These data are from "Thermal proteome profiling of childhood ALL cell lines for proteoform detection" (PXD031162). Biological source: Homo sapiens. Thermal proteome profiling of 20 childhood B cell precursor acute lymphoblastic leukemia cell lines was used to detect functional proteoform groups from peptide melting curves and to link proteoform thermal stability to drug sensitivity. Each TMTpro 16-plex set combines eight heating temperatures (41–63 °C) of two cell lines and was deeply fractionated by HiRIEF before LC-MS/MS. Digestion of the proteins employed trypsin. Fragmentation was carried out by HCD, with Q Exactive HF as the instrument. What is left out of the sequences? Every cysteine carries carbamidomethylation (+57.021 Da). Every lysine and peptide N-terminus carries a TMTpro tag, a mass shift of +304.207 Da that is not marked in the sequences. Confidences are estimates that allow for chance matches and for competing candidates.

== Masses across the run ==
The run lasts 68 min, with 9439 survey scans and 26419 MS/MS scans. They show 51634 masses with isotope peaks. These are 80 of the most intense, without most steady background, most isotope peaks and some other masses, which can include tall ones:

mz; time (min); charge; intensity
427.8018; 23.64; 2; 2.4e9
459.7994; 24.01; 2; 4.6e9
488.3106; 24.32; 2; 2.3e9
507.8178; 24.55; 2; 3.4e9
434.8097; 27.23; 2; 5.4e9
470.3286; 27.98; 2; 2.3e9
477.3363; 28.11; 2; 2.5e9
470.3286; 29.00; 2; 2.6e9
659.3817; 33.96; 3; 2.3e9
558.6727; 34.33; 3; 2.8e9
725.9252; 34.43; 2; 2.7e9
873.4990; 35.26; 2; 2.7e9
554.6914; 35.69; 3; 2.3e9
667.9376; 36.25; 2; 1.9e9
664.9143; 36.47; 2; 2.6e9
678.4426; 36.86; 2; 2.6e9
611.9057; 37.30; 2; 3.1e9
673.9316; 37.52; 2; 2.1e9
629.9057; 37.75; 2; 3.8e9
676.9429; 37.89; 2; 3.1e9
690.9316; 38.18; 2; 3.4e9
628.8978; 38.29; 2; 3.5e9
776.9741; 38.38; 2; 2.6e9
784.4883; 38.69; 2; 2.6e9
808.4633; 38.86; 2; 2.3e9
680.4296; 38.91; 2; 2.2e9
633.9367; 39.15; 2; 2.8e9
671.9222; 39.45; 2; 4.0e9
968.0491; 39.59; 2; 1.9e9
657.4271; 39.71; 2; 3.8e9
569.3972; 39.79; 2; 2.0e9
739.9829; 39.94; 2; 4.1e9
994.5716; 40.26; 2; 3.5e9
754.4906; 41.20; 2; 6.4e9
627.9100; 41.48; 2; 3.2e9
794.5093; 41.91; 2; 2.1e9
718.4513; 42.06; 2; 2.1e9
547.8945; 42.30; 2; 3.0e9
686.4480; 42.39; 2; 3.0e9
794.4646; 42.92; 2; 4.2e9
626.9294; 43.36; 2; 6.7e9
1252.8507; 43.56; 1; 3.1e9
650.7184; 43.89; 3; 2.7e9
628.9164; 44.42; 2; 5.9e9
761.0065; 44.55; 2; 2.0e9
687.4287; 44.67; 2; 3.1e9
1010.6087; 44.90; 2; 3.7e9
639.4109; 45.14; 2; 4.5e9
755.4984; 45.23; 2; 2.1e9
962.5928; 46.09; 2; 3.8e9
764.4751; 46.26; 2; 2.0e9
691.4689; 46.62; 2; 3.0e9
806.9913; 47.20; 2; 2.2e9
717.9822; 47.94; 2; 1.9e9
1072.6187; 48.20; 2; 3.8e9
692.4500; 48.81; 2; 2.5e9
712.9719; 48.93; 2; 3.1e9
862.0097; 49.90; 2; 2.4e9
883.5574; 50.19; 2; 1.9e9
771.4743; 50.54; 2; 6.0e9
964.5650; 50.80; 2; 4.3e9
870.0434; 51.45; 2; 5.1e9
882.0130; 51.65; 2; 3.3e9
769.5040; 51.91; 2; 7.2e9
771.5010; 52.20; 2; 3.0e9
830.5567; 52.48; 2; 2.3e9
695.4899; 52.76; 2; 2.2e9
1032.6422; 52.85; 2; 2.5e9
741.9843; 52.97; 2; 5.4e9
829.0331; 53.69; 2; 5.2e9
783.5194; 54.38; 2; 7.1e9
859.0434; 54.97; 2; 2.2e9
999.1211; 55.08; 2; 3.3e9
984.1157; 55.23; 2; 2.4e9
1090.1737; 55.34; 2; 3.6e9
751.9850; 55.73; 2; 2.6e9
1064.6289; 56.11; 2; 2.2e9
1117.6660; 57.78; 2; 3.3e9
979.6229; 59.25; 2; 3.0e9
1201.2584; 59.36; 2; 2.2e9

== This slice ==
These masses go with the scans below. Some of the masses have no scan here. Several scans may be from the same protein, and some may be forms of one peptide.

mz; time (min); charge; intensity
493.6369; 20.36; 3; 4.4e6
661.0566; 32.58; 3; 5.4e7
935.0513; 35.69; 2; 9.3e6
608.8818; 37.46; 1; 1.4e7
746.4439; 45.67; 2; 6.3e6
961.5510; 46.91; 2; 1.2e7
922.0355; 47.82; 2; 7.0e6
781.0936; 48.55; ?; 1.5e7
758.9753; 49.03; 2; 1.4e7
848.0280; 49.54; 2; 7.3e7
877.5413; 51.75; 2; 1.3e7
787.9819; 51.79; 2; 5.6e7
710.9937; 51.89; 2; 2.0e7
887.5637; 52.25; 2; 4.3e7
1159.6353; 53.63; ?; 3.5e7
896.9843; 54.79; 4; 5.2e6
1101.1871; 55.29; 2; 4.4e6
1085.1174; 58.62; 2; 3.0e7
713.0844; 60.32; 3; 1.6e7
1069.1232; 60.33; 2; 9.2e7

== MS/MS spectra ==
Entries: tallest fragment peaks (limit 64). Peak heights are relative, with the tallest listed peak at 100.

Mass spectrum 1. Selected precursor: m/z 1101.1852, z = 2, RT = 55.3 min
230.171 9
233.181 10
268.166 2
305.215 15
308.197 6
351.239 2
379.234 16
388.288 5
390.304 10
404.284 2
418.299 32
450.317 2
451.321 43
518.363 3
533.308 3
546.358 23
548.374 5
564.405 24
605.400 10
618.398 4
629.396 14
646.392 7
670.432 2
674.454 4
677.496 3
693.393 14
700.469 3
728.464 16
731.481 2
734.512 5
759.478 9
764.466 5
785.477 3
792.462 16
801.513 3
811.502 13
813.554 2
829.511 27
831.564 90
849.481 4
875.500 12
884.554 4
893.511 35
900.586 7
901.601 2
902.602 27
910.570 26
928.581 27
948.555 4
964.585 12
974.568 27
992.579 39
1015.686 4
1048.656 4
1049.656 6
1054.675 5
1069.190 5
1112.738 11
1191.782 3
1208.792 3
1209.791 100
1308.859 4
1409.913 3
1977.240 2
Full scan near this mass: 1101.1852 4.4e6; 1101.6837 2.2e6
Peptide: LQM[Oxidation]VTVPPIAPGILK
Chance of being right: 0.99
Protein: Protein DOP1B (DOP1B, Q9Y3R5)
Peaks accounted for:
mz,ion
1209.79,y(9)
831.56,y(5)
451.32,y(1)
992.58,b(6)
893.51,b(5)
418.30,b(1)
928.58,b(6)-CH4SO
902.60,y(6)
829.51,b(5)-CH4SO
974.57,b(6)-H2O
564.41,y(2)
546.36,b(2)
792.46,b(4)
379.23,internal-PPIA
728.46,b(4)-CH4SO
305.22,tag ion
693.39,b(3)
629.40,b(3)-CH4SO
875.50,b(5)-H2O
964.59,a(6)
1112.74,y(8)
390.30,a(1)
605.40,y(9)++
308.20,internal-PPI
764.47,a(4)
1069.19,precursor-CH4SO++
734.51,y(4)
1015.69,y(7)
1308.86,y(10)
533.31,internal-PPIAPG
518.36,a(2)
677.50,y(3)
1409.91,y(11)
268.17,internal-PGI

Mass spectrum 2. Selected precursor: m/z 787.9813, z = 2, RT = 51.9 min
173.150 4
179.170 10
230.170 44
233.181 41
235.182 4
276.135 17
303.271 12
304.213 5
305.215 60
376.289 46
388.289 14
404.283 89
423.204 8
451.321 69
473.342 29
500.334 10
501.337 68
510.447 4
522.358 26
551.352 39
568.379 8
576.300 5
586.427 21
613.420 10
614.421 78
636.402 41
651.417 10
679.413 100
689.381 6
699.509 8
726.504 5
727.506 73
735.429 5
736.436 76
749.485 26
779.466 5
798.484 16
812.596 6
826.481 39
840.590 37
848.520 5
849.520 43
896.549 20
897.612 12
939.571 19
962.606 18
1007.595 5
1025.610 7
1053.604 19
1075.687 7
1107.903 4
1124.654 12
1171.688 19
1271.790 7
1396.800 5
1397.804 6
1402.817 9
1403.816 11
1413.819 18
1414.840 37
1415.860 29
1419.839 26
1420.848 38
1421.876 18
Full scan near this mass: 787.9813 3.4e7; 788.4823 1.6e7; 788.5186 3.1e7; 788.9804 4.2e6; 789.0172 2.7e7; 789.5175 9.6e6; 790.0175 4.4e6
Peptide: VFQFLNAK
Chance of being right: 0.99
Protein: Large ribosomal subunit protein eL24 (RPL24, P83731)
Peaks accounted for:
mz,ion
679.41,b(3)
404.28,b(1)
451.32,y(1)
305.22,tag ion
376.29,a(1)
636.40,y(3)
826.48,b(4)
551.35,b(2)
522.36,y(2)
749.49,y(4)
896.55,y(5)
939.57,b(5)
1171.69,y(7)
1053.60,b(6)
798.48,a(4)
1124.65,b(7)
651.42,a(3)
423.20,internal-FQF
1025.61,a(6)
779.47,precursor-NH3++
1007.60,y(6)-NH3

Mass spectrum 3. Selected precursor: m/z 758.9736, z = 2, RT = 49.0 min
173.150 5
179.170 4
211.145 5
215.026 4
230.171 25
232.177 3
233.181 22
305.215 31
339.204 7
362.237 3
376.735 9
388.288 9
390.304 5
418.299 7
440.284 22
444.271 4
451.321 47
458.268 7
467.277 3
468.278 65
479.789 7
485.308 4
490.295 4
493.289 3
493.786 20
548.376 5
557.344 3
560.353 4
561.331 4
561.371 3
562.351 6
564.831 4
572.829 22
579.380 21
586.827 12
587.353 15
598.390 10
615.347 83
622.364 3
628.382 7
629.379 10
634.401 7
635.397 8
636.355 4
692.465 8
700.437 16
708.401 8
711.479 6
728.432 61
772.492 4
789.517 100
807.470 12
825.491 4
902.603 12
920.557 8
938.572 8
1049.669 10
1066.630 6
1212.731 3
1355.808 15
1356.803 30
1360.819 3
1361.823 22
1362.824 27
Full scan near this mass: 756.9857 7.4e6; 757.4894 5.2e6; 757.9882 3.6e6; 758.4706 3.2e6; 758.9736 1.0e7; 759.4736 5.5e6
Peptide: YFLPLQK
Chance of being right: 0.99
Protein: Protein DOP1B (DOP1B, Q9Y3R5)
Peaks accounted for:
mz,ion
789.52,y(4)
615.35,b(2)
468.28,b(1)
728.43,b(3)
451.32,y(1)
305.22,tag ion
440.28,a(1)
579.38,y(2)
700.44,a(3)
587.35,a(2)
807.47,b(4)-H2O
902.60,y(5)
1049.67,y(6)
938.57,b(5)
920.56,b(5)-H2O
692.47,y(3)
339.20,internal-PLQ
1066.63,b(6)
562.35,y(2)-NH3
211.15,internal-LP
825.49,b(4)
772.49,y(4)-NH3
561.37,y(2)-H2O

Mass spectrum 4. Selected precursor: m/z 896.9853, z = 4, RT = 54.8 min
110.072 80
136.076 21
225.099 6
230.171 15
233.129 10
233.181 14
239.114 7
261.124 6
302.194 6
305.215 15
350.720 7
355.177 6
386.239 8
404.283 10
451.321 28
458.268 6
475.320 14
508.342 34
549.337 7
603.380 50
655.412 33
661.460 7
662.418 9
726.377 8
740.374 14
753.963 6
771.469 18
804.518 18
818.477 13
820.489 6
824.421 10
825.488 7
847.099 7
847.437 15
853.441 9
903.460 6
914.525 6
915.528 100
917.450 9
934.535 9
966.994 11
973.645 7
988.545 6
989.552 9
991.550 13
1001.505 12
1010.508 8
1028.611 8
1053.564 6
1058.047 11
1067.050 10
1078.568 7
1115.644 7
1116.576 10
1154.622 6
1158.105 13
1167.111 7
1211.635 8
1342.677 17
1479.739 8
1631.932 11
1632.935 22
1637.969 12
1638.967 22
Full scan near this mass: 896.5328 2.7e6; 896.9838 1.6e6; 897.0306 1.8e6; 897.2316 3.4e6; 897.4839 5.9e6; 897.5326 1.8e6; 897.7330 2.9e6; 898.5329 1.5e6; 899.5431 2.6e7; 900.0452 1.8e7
Peptide: GLQPAYGYGMHPAWVSLVTHSLPYFGK
Chance of being right: 0.99
Protein: Protein DOP1B (DOP1B, Q9Y3R5)
Peaks accounted for:
mz,ion
915.53,y(5)
110.07,immonium H
603.38,b(3)
508.34,y(2)
655.41,y(3)
451.32,y(1)
136.08,immonium Y
771.47,b(5)
1342.68,b(10)
305.22,tag ion
740.37,b(11)++
475.32,b(2)
1158.11,b(19)-H2O++
991.55,b(7)
818.48,y(4)
1001.51,b(16)-H2O++
966.99,b(15)++
1058.05,b(17)-H2O++
1116.58,b(18)++
233.13,internal-PY-CO
1067.05,b(17)++
824.42,b(13)++
934.54,b(6)
917.45,b(14)++
1028.61,y(6)
1211.64,b(9)
1010.51,b(16)++
1479.74,b(11)
1115.64,y(7)
239.11,internal-TH
1167.11,b(19)++
225.10,internal-HS
355.18,internal-PAW
261.12,internal-PY
458.27,y(5)++
1154.62,b(8)

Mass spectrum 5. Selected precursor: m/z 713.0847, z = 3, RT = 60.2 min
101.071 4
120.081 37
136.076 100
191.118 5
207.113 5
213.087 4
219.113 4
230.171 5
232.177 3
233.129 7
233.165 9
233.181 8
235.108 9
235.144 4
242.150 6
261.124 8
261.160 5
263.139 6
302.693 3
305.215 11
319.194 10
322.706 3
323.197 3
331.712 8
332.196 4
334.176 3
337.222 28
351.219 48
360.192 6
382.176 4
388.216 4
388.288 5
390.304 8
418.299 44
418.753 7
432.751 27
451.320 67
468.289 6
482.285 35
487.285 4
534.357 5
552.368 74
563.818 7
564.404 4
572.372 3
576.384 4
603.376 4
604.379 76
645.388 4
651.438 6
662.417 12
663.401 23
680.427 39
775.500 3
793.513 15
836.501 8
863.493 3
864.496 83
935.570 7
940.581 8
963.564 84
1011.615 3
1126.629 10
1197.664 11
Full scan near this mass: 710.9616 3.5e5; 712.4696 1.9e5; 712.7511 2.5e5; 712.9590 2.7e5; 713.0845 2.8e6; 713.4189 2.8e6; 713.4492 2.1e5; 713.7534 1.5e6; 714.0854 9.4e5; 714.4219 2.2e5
Peptide: IWPYVYAFLQTK
Chance of being right: 0.99
Protein: GTP:AMP phosphotransferase AK3, mitochondrial (AK3, Q9UIJ7)
Peaks accounted for:
mz,ion
136.08,immonium Y
963.56,b(5)
864.50,b(4)
604.38,b(2)
552.37,y(2)
451.32,y(1)
418.30,b(1)
680.43,y(3)
120.08,immonium F
663.40,y(3)-NH3
793.51,y(4)
662.42,y(3)-H2O
305.22,tag ion
1197.66,b(7)
1126.63,b(6)
235.11,internal-YA
233.17,internal-FL-CO
940.58,y(5)
836.50,a(4)
331.71,y(3)-H2O++
261.12,internal-PY
390.30,a(1)
935.57,a(5)
233.13,internal-PY-CO
263.14,internal-YV
242.15,internal-LQ
360.19,internal-PYV
261.16,internal-FL
534.36,y(2)-H2O
207.11,internal-YA-CO
191.12,internal-AF-CO
235.14,internal-YV-CO
101.07,immonium Q
382.18,internal-YAF
576.38,a(2)
219.11,internal-AF
332.20,internal-AFL
775.50,y(4)-H2O
334.18,internal-VYA
1011.62,y(6)

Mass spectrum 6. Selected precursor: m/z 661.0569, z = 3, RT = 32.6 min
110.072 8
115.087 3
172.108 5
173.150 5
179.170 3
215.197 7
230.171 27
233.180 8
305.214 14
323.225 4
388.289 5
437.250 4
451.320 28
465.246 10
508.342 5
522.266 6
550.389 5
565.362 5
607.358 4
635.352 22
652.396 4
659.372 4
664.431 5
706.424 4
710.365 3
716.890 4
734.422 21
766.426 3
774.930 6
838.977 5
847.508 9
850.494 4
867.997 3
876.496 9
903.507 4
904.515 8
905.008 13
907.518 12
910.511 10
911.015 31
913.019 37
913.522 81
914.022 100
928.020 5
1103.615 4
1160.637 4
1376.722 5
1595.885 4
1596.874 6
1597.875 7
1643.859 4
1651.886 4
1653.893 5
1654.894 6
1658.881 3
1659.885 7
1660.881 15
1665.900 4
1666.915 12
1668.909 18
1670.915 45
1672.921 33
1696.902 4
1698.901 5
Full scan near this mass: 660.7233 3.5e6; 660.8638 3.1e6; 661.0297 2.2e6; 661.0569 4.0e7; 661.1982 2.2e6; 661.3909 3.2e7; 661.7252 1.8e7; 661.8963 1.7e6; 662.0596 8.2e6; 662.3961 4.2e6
Peptide: CGLVIGR[Methyl]GGENVK
Chance of being right: 0.85
Protein: Far upstream element-binding protein 2 (KHSRP, Q92945)
Peaks accounted for:
mz,ion
451.32,y(1)
635.35,b(3)
734.42,b(4)
305.21,tag ion
907.52,y(6)
465.25,b(1)
847.51,b(5)
522.27,b(2)
664.43,y(3)
550.39,y(2)
659.37,b(10)++
850.49,y(5)
437.25,a(1)
607.36,a(3)
706.42,a(4)

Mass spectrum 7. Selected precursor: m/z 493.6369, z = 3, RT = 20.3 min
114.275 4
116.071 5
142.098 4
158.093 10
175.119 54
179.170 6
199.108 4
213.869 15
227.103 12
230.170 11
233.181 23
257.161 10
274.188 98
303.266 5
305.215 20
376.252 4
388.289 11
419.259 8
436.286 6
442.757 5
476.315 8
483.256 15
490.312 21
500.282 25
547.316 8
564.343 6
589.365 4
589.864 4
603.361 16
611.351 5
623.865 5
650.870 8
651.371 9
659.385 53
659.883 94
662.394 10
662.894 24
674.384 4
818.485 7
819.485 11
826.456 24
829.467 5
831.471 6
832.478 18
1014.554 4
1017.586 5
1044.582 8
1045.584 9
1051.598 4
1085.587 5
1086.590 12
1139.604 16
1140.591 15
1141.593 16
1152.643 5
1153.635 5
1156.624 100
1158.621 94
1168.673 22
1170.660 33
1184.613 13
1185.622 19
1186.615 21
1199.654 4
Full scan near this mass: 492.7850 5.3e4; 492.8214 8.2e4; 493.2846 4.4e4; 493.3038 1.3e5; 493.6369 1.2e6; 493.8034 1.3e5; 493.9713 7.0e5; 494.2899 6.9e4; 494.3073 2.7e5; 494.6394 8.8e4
Peptide: NQKPEVR
Chance of being right: 0.75
Protein: Large ribosomal subunit protein eL24 (RPL24, P83731), if the peptide is right
Peaks accounted for:
mz,ion
274.19,y(2)
175.12,y(1)
500.28,y(4)
490.31,b(3)++
305.22,tag ion
603.36,b(5)++
483.26,y(4)-NH3
257.16,y(2)-NH3
158.09,y(1)-NH3
547.32,b(2)
419.26,b(1)

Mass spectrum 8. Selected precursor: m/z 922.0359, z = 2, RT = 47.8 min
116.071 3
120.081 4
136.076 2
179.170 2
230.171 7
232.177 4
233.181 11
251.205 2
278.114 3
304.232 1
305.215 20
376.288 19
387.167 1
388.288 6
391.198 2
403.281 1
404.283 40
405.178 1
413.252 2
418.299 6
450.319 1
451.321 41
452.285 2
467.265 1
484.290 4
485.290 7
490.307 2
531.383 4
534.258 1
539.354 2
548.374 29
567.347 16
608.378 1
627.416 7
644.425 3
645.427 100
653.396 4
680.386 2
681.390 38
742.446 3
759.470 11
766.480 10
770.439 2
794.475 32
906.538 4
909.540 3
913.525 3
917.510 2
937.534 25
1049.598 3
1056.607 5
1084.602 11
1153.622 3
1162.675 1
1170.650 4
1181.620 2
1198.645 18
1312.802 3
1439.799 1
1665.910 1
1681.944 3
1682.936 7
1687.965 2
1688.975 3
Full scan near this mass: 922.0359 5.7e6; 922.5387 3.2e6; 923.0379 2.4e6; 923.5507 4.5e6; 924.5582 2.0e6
Peptide: VYNIE[Methyl]FNPPK
Chance of being right: 0.90
Protein: GTP:AMP phosphotransferase AK3, mitochondrial (AK3, Q9UIJ7)
Peaks accounted for:
mz,ion
645.43,y(3)
451.32,y(1)
404.28,b(1)
681.39,b(3)
794.48,b(4)
548.37,y(2)
937.53,b(5)
305.22,tag ion
376.29,a(1)
1198.65,b(7)
567.35,b(2)
1084.60,b(6)
759.47,y(4)
766.48,a(4)
627.42,y(3)-H2O
1056.61,a(6)
653.40,a(3)
906.54,y(5)
1170.65,a(7)
120.08,immonium F
742.45,y(4)-NH3
1049.60,y(6)
278.11,internal-YN
909.54,a(5)
913.53,precursor-NH3++
539.35,a(2)
136.08,immonium Y
391.20,internal-YNI
1181.62,b(7)-NH3
1439.80,y(9)
534.26,internal-YNIE[Methyl]
387.17,internal-E[Methyl]FN-H2O
405.18,internal-E[Methyl]FN
1162.68,y(7)

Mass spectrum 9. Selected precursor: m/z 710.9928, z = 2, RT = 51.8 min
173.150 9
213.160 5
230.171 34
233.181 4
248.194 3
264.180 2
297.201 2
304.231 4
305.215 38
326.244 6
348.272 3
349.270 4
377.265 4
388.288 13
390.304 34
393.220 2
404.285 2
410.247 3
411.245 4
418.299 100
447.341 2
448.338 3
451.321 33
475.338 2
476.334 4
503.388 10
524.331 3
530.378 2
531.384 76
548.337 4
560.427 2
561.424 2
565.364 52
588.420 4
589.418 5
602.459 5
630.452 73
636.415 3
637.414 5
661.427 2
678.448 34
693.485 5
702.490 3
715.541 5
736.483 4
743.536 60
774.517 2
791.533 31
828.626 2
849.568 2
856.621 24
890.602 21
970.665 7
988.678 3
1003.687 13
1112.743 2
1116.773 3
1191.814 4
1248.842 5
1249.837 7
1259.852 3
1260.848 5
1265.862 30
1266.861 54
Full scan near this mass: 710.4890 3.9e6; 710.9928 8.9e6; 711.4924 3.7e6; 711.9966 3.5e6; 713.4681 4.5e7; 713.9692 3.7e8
Peptide: LLVILNK
Chance of being right: 0.60
Next best: LVLILNK [0.05]; LLLVLNK [0.05]
Peaks accounted for under the best match:
mz,ion
418.30,b(1)
531.38,b(2)
630.45,b(3)
743.54,b(4)
565.36,y(2)
305.22,tag ion
390.30,a(1)
678.45,y(3)
451.32,y(1)
791.53,y(4)
856.62,b(5)
890.60,y(5)
1003.69,y(6)
503.39,a(2)
970.67,b(6)
326.24,internal-LVI
715.54,a(4)
602.46,a(3)
213.16,internal-LV
548.34,y(2)-NH3
828.63,a(5)
661.43,y(3)-NH3

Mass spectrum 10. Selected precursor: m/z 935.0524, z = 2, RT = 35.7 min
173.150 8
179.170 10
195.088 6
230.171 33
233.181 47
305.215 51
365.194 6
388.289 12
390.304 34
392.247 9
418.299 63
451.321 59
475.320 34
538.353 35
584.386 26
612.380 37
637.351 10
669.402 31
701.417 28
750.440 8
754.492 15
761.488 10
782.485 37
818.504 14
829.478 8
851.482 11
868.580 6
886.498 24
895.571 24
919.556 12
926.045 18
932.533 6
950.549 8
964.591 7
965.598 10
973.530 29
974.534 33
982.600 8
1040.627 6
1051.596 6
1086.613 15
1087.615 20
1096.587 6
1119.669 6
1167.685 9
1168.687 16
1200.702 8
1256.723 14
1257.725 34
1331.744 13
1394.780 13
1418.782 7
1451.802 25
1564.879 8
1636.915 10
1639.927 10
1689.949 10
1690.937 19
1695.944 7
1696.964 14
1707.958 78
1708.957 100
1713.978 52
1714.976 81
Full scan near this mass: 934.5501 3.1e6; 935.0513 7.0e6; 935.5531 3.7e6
Peptide: LGHGLLSGQYSK selected as M+1
Chance of being right: 0.90
Peaks accounted for:
mz,ion
418.30,b(1)
451.32,y(1)
305.22,tag ion
612.38,b(3)
782.49,b(5)
538.35,y(2)
1257.73,y(9) isotope
390.30,a(1)
475.32,b(2)
974.53,y(6) isotope
669.40,b(4)
973.53,y(6)
701.42,y(3)
584.39,a(3)
886.50,y(5)
895.57,b(6)
1087.62,y(7) isotope
1168.69,b(9) isotope
1086.61,y(7)
754.49,a(5)
1256.72,y(9)
965.60,b(7)-H2O isotope
1167.69,b(9)
982.60,b(7)
829.48,y(4)
964.59,b(7)-H2O
365.19,internal-GHGL

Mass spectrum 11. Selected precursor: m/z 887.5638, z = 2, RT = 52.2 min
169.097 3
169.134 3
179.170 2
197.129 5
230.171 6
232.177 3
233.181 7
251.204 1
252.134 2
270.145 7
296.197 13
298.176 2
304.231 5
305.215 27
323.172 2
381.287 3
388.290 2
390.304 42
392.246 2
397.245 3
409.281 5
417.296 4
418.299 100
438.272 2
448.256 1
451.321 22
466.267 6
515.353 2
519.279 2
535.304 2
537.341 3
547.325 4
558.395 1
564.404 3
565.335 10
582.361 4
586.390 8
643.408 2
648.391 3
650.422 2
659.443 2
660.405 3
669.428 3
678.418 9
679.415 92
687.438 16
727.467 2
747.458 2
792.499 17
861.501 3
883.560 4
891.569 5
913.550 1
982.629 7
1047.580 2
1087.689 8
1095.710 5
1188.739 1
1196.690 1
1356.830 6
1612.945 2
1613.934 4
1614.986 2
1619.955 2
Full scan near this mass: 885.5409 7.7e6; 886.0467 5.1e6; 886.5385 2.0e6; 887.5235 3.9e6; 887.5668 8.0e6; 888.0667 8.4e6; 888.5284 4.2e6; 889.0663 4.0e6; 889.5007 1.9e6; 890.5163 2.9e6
Peptide: IPATPVVIPMK
Chance of being right: 0.99
Protein: Mediator of DNA damage checkpoint protein 1 (MDC1, Q14676)
Peaks accounted for:
mz,ion
418.30,b(1)
679.42,y(3)
390.30,a(1)
305.22,tag ion
451.32,y(1)
792.50,y(4)
687.44,b(4)
296.20,internal-PVV
565.34,y(2)-NH3
586.39,b(3)
1087.69,y(7)
270.15,internal-PAT
982.63,b(7)
466.27,internal-PATPV
1356.83,y(10)
409.28,internal-PVVI
197.13,internal-PV
891.57,y(5)
1095.71,b(8)
883.56,b(6)
582.36,y(2)
397.25,internal-TPVV
169.13,internal-PV-CO
669.43,b(4)-H2O
169.10,internal-PA
252.13,internal-PAT-H2O
659.44,a(4)
515.35,b(2)
298.18,internal-TPV
558.40,a(3)
1188.74,y(8)

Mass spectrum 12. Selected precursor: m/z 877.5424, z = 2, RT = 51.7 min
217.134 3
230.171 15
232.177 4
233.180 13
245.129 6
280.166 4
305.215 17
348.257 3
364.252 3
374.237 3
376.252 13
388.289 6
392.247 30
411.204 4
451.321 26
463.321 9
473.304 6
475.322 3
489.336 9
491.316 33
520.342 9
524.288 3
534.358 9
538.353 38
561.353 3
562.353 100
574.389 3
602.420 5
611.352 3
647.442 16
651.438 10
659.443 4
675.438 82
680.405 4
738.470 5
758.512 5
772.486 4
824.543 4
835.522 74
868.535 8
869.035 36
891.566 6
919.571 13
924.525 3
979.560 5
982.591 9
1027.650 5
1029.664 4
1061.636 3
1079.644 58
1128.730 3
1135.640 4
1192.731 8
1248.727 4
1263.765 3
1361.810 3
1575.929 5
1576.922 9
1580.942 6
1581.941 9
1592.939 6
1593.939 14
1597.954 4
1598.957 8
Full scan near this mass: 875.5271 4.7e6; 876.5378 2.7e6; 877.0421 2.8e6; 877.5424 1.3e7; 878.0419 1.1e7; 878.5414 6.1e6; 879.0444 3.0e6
Peptide: SVALPFPSISK
Chance of being right: 0.99
Protein: Mediator of DNA damage checkpoint protein 1 (MDC1, Q14676)
Peaks accounted for:
mz,ion
562.35,b(3)
675.44,b(4)
835.52,y(5)
1079.64,y(7)
538.35,y(2)
869.04,precursor-NH3++
491.32,b(2)
392.25,b(1)
451.32,y(1)
305.22,tag ion
647.44,a(4)
651.44,y(3)
534.36,a(3)
520.34,y(2)-H2O
463.32,a(2)
982.59,y(6)
1192.73,y(8)
868.54,precursor-H2O++
473.30,b(2)-H2O
245.13,internal-PF
738.47,y(4)
772.49,b(5)
1263.77,y(9)
1061.64,y(7)-H2O
364.25,a(1)
217.13,internal-PF-CO

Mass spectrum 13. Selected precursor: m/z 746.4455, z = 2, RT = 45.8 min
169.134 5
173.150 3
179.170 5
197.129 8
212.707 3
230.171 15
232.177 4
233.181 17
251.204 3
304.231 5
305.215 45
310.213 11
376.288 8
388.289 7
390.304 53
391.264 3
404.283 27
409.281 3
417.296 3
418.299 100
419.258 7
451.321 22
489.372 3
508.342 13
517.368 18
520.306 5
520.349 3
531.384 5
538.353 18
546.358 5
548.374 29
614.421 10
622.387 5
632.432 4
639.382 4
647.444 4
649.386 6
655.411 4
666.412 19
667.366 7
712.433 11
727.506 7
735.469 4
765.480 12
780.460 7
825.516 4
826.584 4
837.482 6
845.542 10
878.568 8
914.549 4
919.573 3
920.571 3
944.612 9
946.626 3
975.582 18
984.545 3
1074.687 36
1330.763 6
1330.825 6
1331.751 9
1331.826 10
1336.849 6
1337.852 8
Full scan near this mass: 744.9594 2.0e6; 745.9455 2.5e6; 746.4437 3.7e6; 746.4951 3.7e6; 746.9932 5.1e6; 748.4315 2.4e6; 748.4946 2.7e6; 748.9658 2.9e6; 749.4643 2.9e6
Peptide: NTFLGFGK
Chance of being right: 0.90
Protein: Ubiquitin carboxyl-terminal hydrolase 5 (USP5, P45974)
Peaks accounted for:
mz,ion
305.22,tag ion
451.32,y(1)
508.34,y(2)
712.43,y(4)
419.26,b(1)
780.46,b(4)
837.48,b(5)
520.31,b(2)
655.41,y(3)
825.52,y(5)
639.38,a(3)
984.55,b(6)
391.26,a(1)

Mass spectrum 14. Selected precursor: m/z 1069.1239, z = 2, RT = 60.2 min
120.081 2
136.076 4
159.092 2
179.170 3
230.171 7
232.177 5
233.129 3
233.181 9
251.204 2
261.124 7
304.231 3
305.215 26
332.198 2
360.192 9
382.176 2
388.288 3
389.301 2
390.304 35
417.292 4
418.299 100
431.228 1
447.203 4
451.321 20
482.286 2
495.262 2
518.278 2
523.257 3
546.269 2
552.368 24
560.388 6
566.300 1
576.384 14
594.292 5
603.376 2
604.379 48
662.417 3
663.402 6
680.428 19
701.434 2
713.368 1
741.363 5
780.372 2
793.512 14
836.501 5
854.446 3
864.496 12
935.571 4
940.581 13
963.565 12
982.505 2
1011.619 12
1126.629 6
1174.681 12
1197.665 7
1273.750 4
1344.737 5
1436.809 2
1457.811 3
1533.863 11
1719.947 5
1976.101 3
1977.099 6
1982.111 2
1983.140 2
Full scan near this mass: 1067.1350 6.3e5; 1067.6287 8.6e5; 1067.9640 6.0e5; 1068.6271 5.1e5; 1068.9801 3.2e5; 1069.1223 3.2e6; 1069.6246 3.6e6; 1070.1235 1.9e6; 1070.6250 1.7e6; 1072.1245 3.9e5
Same neutral mass as scan 5, at another charge and at about the same time. Shared peaks include that scan's b(6), b(7), y(1), y(2), y(3), y(4), y(5) and y(6).
Peptide: IWPYVYAFLQTK
Chance of being right: 0.99
Protein: GTP:AMP phosphotransferase AK3, mitochondrial (AK3, Q9UIJ7)
Peaks accounted for:
mz,ion
418.30,b(1)
604.38,b(2)
390.30,a(1)
305.22,tag ion
552.37,y(2)
451.32,y(1)
680.43,y(3)
793.51,y(4)
576.38,a(2)
940.58,y(5)
864.50,b(4)
1174.68,y(7)
963.57,b(5)
1011.62,y(6)
1533.86,y(10)
360.19,internal-PYV
261.12,internal-PY
1197.67,b(7)
663.40,y(3)-NH3
1126.63,b(6)
836.50,a(4)
594.29,internal-PYVYA
1344.74,b(8)
741.36,internal-PYVYAF
1719.95,y(11)
136.08,immonium Y
1273.75,y(8)
447.20,internal-WPY
935.57,a(5)
523.26,internal-PYVY
662.42,y(3)-H2O
233.13,internal-PY-CO
1457.81,b(9)
495.26,internal-YAFL
701.43,b(3)
159.09,immonium W
382.18,internal-YAF
546.27,internal-WPYV
1436.81,y(9)
120.08,immonium F
332.20,internal-AFL

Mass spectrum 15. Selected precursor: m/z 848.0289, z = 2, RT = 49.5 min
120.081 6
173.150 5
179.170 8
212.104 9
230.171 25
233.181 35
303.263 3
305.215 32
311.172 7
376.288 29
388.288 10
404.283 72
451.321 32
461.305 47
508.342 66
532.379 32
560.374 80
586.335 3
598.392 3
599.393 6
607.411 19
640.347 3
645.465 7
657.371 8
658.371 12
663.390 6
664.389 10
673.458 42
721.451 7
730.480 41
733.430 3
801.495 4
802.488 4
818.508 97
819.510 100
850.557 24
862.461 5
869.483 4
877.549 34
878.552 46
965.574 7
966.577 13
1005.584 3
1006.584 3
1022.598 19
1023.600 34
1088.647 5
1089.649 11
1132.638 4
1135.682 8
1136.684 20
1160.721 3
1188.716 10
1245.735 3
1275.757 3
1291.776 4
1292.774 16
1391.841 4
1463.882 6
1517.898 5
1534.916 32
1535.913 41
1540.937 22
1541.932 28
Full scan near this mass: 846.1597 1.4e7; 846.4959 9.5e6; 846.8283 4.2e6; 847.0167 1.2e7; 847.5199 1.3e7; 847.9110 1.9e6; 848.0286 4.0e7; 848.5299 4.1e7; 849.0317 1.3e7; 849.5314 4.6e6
Peptide: VGVIGFPNVGK
Chance of being right: 0.99
Protein: Guanine nucleotide-binding protein-like 3 (GNL3, Q9BVP2)
Peaks accounted for:
mz,ion
819.51,y(5) isotope
818.51,y(5)
560.37,b(3)
404.28,b(1)
508.34,y(2)
461.31,b(2)
673.46,b(4)
730.48,b(5)
877.55,b(6)
451.32,y(1)
305.22,tag ion
532.38,a(3)
376.29,a(1)
607.41,y(3)
1022.60,y(7)
212.10,internal-PN
1135.68,y(8)
965.57,y(6)
721.45,y(4)
645.47,a(4)
311.17,internal-PNV
120.08,immonium F
1088.65,b(8)
1291.78,y(10)

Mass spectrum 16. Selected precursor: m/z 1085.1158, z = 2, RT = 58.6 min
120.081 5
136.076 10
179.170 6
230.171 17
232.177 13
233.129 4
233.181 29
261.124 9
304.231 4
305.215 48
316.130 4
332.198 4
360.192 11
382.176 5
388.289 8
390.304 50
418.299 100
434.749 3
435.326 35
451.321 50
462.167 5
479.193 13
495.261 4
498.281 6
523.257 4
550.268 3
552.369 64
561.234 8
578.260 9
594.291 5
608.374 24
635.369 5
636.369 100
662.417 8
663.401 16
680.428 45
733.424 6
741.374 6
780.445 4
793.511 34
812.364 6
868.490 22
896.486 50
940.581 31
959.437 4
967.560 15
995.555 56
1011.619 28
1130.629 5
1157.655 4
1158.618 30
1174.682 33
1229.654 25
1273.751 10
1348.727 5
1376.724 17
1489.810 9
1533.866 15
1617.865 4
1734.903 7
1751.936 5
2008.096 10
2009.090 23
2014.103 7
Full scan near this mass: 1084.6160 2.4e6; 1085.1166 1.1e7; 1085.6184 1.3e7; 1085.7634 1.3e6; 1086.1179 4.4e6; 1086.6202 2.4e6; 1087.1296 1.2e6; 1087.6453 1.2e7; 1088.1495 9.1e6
Relative to scan 14, this peptide measures about 31.98 Da heavier. Shared peaks include that scan's y(2), y(3), y(4), y(5), y(6), y(7), y(8) and y(10). Shifted by that mass: scan 14's b(2) to 636.37, b(3) to 733.42, b(4) to 896.49, b(5) to 995.56, b(6) to 1158.62.
Peptide: IW[Dioxidation]PYVYAFLQTK
Chance of being right: 0.90
Protein: GTP:AMP phosphotransferase AK3, mitochondrial (AK3, Q9UIJ7)
Peaks accounted for:
mz,ion
636.37,b(2)
418.30,b(1)
552.37,y(2)
995.56,b(5)
451.32,y(1)
896.49,b(4)
390.30,a(1)
305.22,tag ion
680.43,y(3)
793.51,y(4)
1174.68,y(7)
940.58,y(5)
1158.62,b(6)
1011.62,y(6)
1229.65,b(7)
608.37,a(2)
868.49,a(4)
1376.72,b(8)
663.40,y(3)-NH3
1533.87,y(10)
967.56,a(5)
479.19,internal-W[Dioxidation]PY
360.19,internal-PYV
1273.75,y(8)
136.08,immonium Y
1489.81,b(9)
578.26,internal-W[Dioxidation]PYV
261.12,internal-PY
662.42,y(3)-H2O
1734.90,y(11)-NH3
733.42,b(3)
1751.94,y(11)
382.18,internal-YAF
594.29,internal-PYVYA
1130.63,a(6)
1348.73,a(8)
120.08,immonium F
495.26,internal-YAFL
1617.87,b(10)
233.13,internal-PY-CO
523.26,internal-PYVY
1157.66,y(7)-NH3
316.13,internal-W[Dioxidation]P
332.20,internal-AFL

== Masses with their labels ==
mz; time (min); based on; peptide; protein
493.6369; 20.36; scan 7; NQKPEVR (uncertain); RPL24, if the peptide is right
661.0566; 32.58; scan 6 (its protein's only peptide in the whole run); CGLVIGR[Methyl]GGENVK; KHSRP (rests on one peptide)
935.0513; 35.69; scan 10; LGHGLLSGQYSK selected as M+1; -
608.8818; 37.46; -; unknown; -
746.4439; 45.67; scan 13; NTFLGFGK; USP5
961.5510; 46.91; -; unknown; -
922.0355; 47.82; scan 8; VYNIE[Methyl]FNPPK; AK3
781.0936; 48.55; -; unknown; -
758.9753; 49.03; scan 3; YFLPLQK; DOP1B
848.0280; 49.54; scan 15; VGVIGFPNVGK; GNL3
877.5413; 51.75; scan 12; SVALPFPSISK; MDC1
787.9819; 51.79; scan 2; VFQFLNAK; RPL24
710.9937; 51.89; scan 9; LLVILNK (uncertain); -
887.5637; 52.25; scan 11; IPATPVVIPMK; MDC1
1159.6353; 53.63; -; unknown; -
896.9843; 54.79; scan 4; GLQPAYGYGMHPAWVSLVTHSLPYFGK; DOP1B
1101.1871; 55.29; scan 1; LQM[Oxidation]VTVPPIAPGILK; DOP1B
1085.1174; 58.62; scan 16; IW[Dioxidation]PYVYAFLQTK; AK3
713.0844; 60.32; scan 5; IWPYVYAFLQTK; AK3
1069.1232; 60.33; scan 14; IWPYVYAFLQTK; AK3

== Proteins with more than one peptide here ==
- Scans 1, 3 and 4: 3 peptides of Protein DOP1B (DOP1B, Q9Y3R5). These scans cover residues 132-138, 850-864 and 1506-1532 of its 2298 residues.
- Scans 5, 8, 14 and 16: 2 peptides of GTP:AMP phosphotransferase AK3, mitochondrial (AK3, Q9UIJ7). These scans cover residues 137-146 and 204-215 of its 227 residues.
- Scans 11 and 12: 2 peptides of Mediator of DNA damage checkpoint protein 1 (MDC1, Q14676). These scans cover residues 63-73 and 338-348 of its 2089 residues.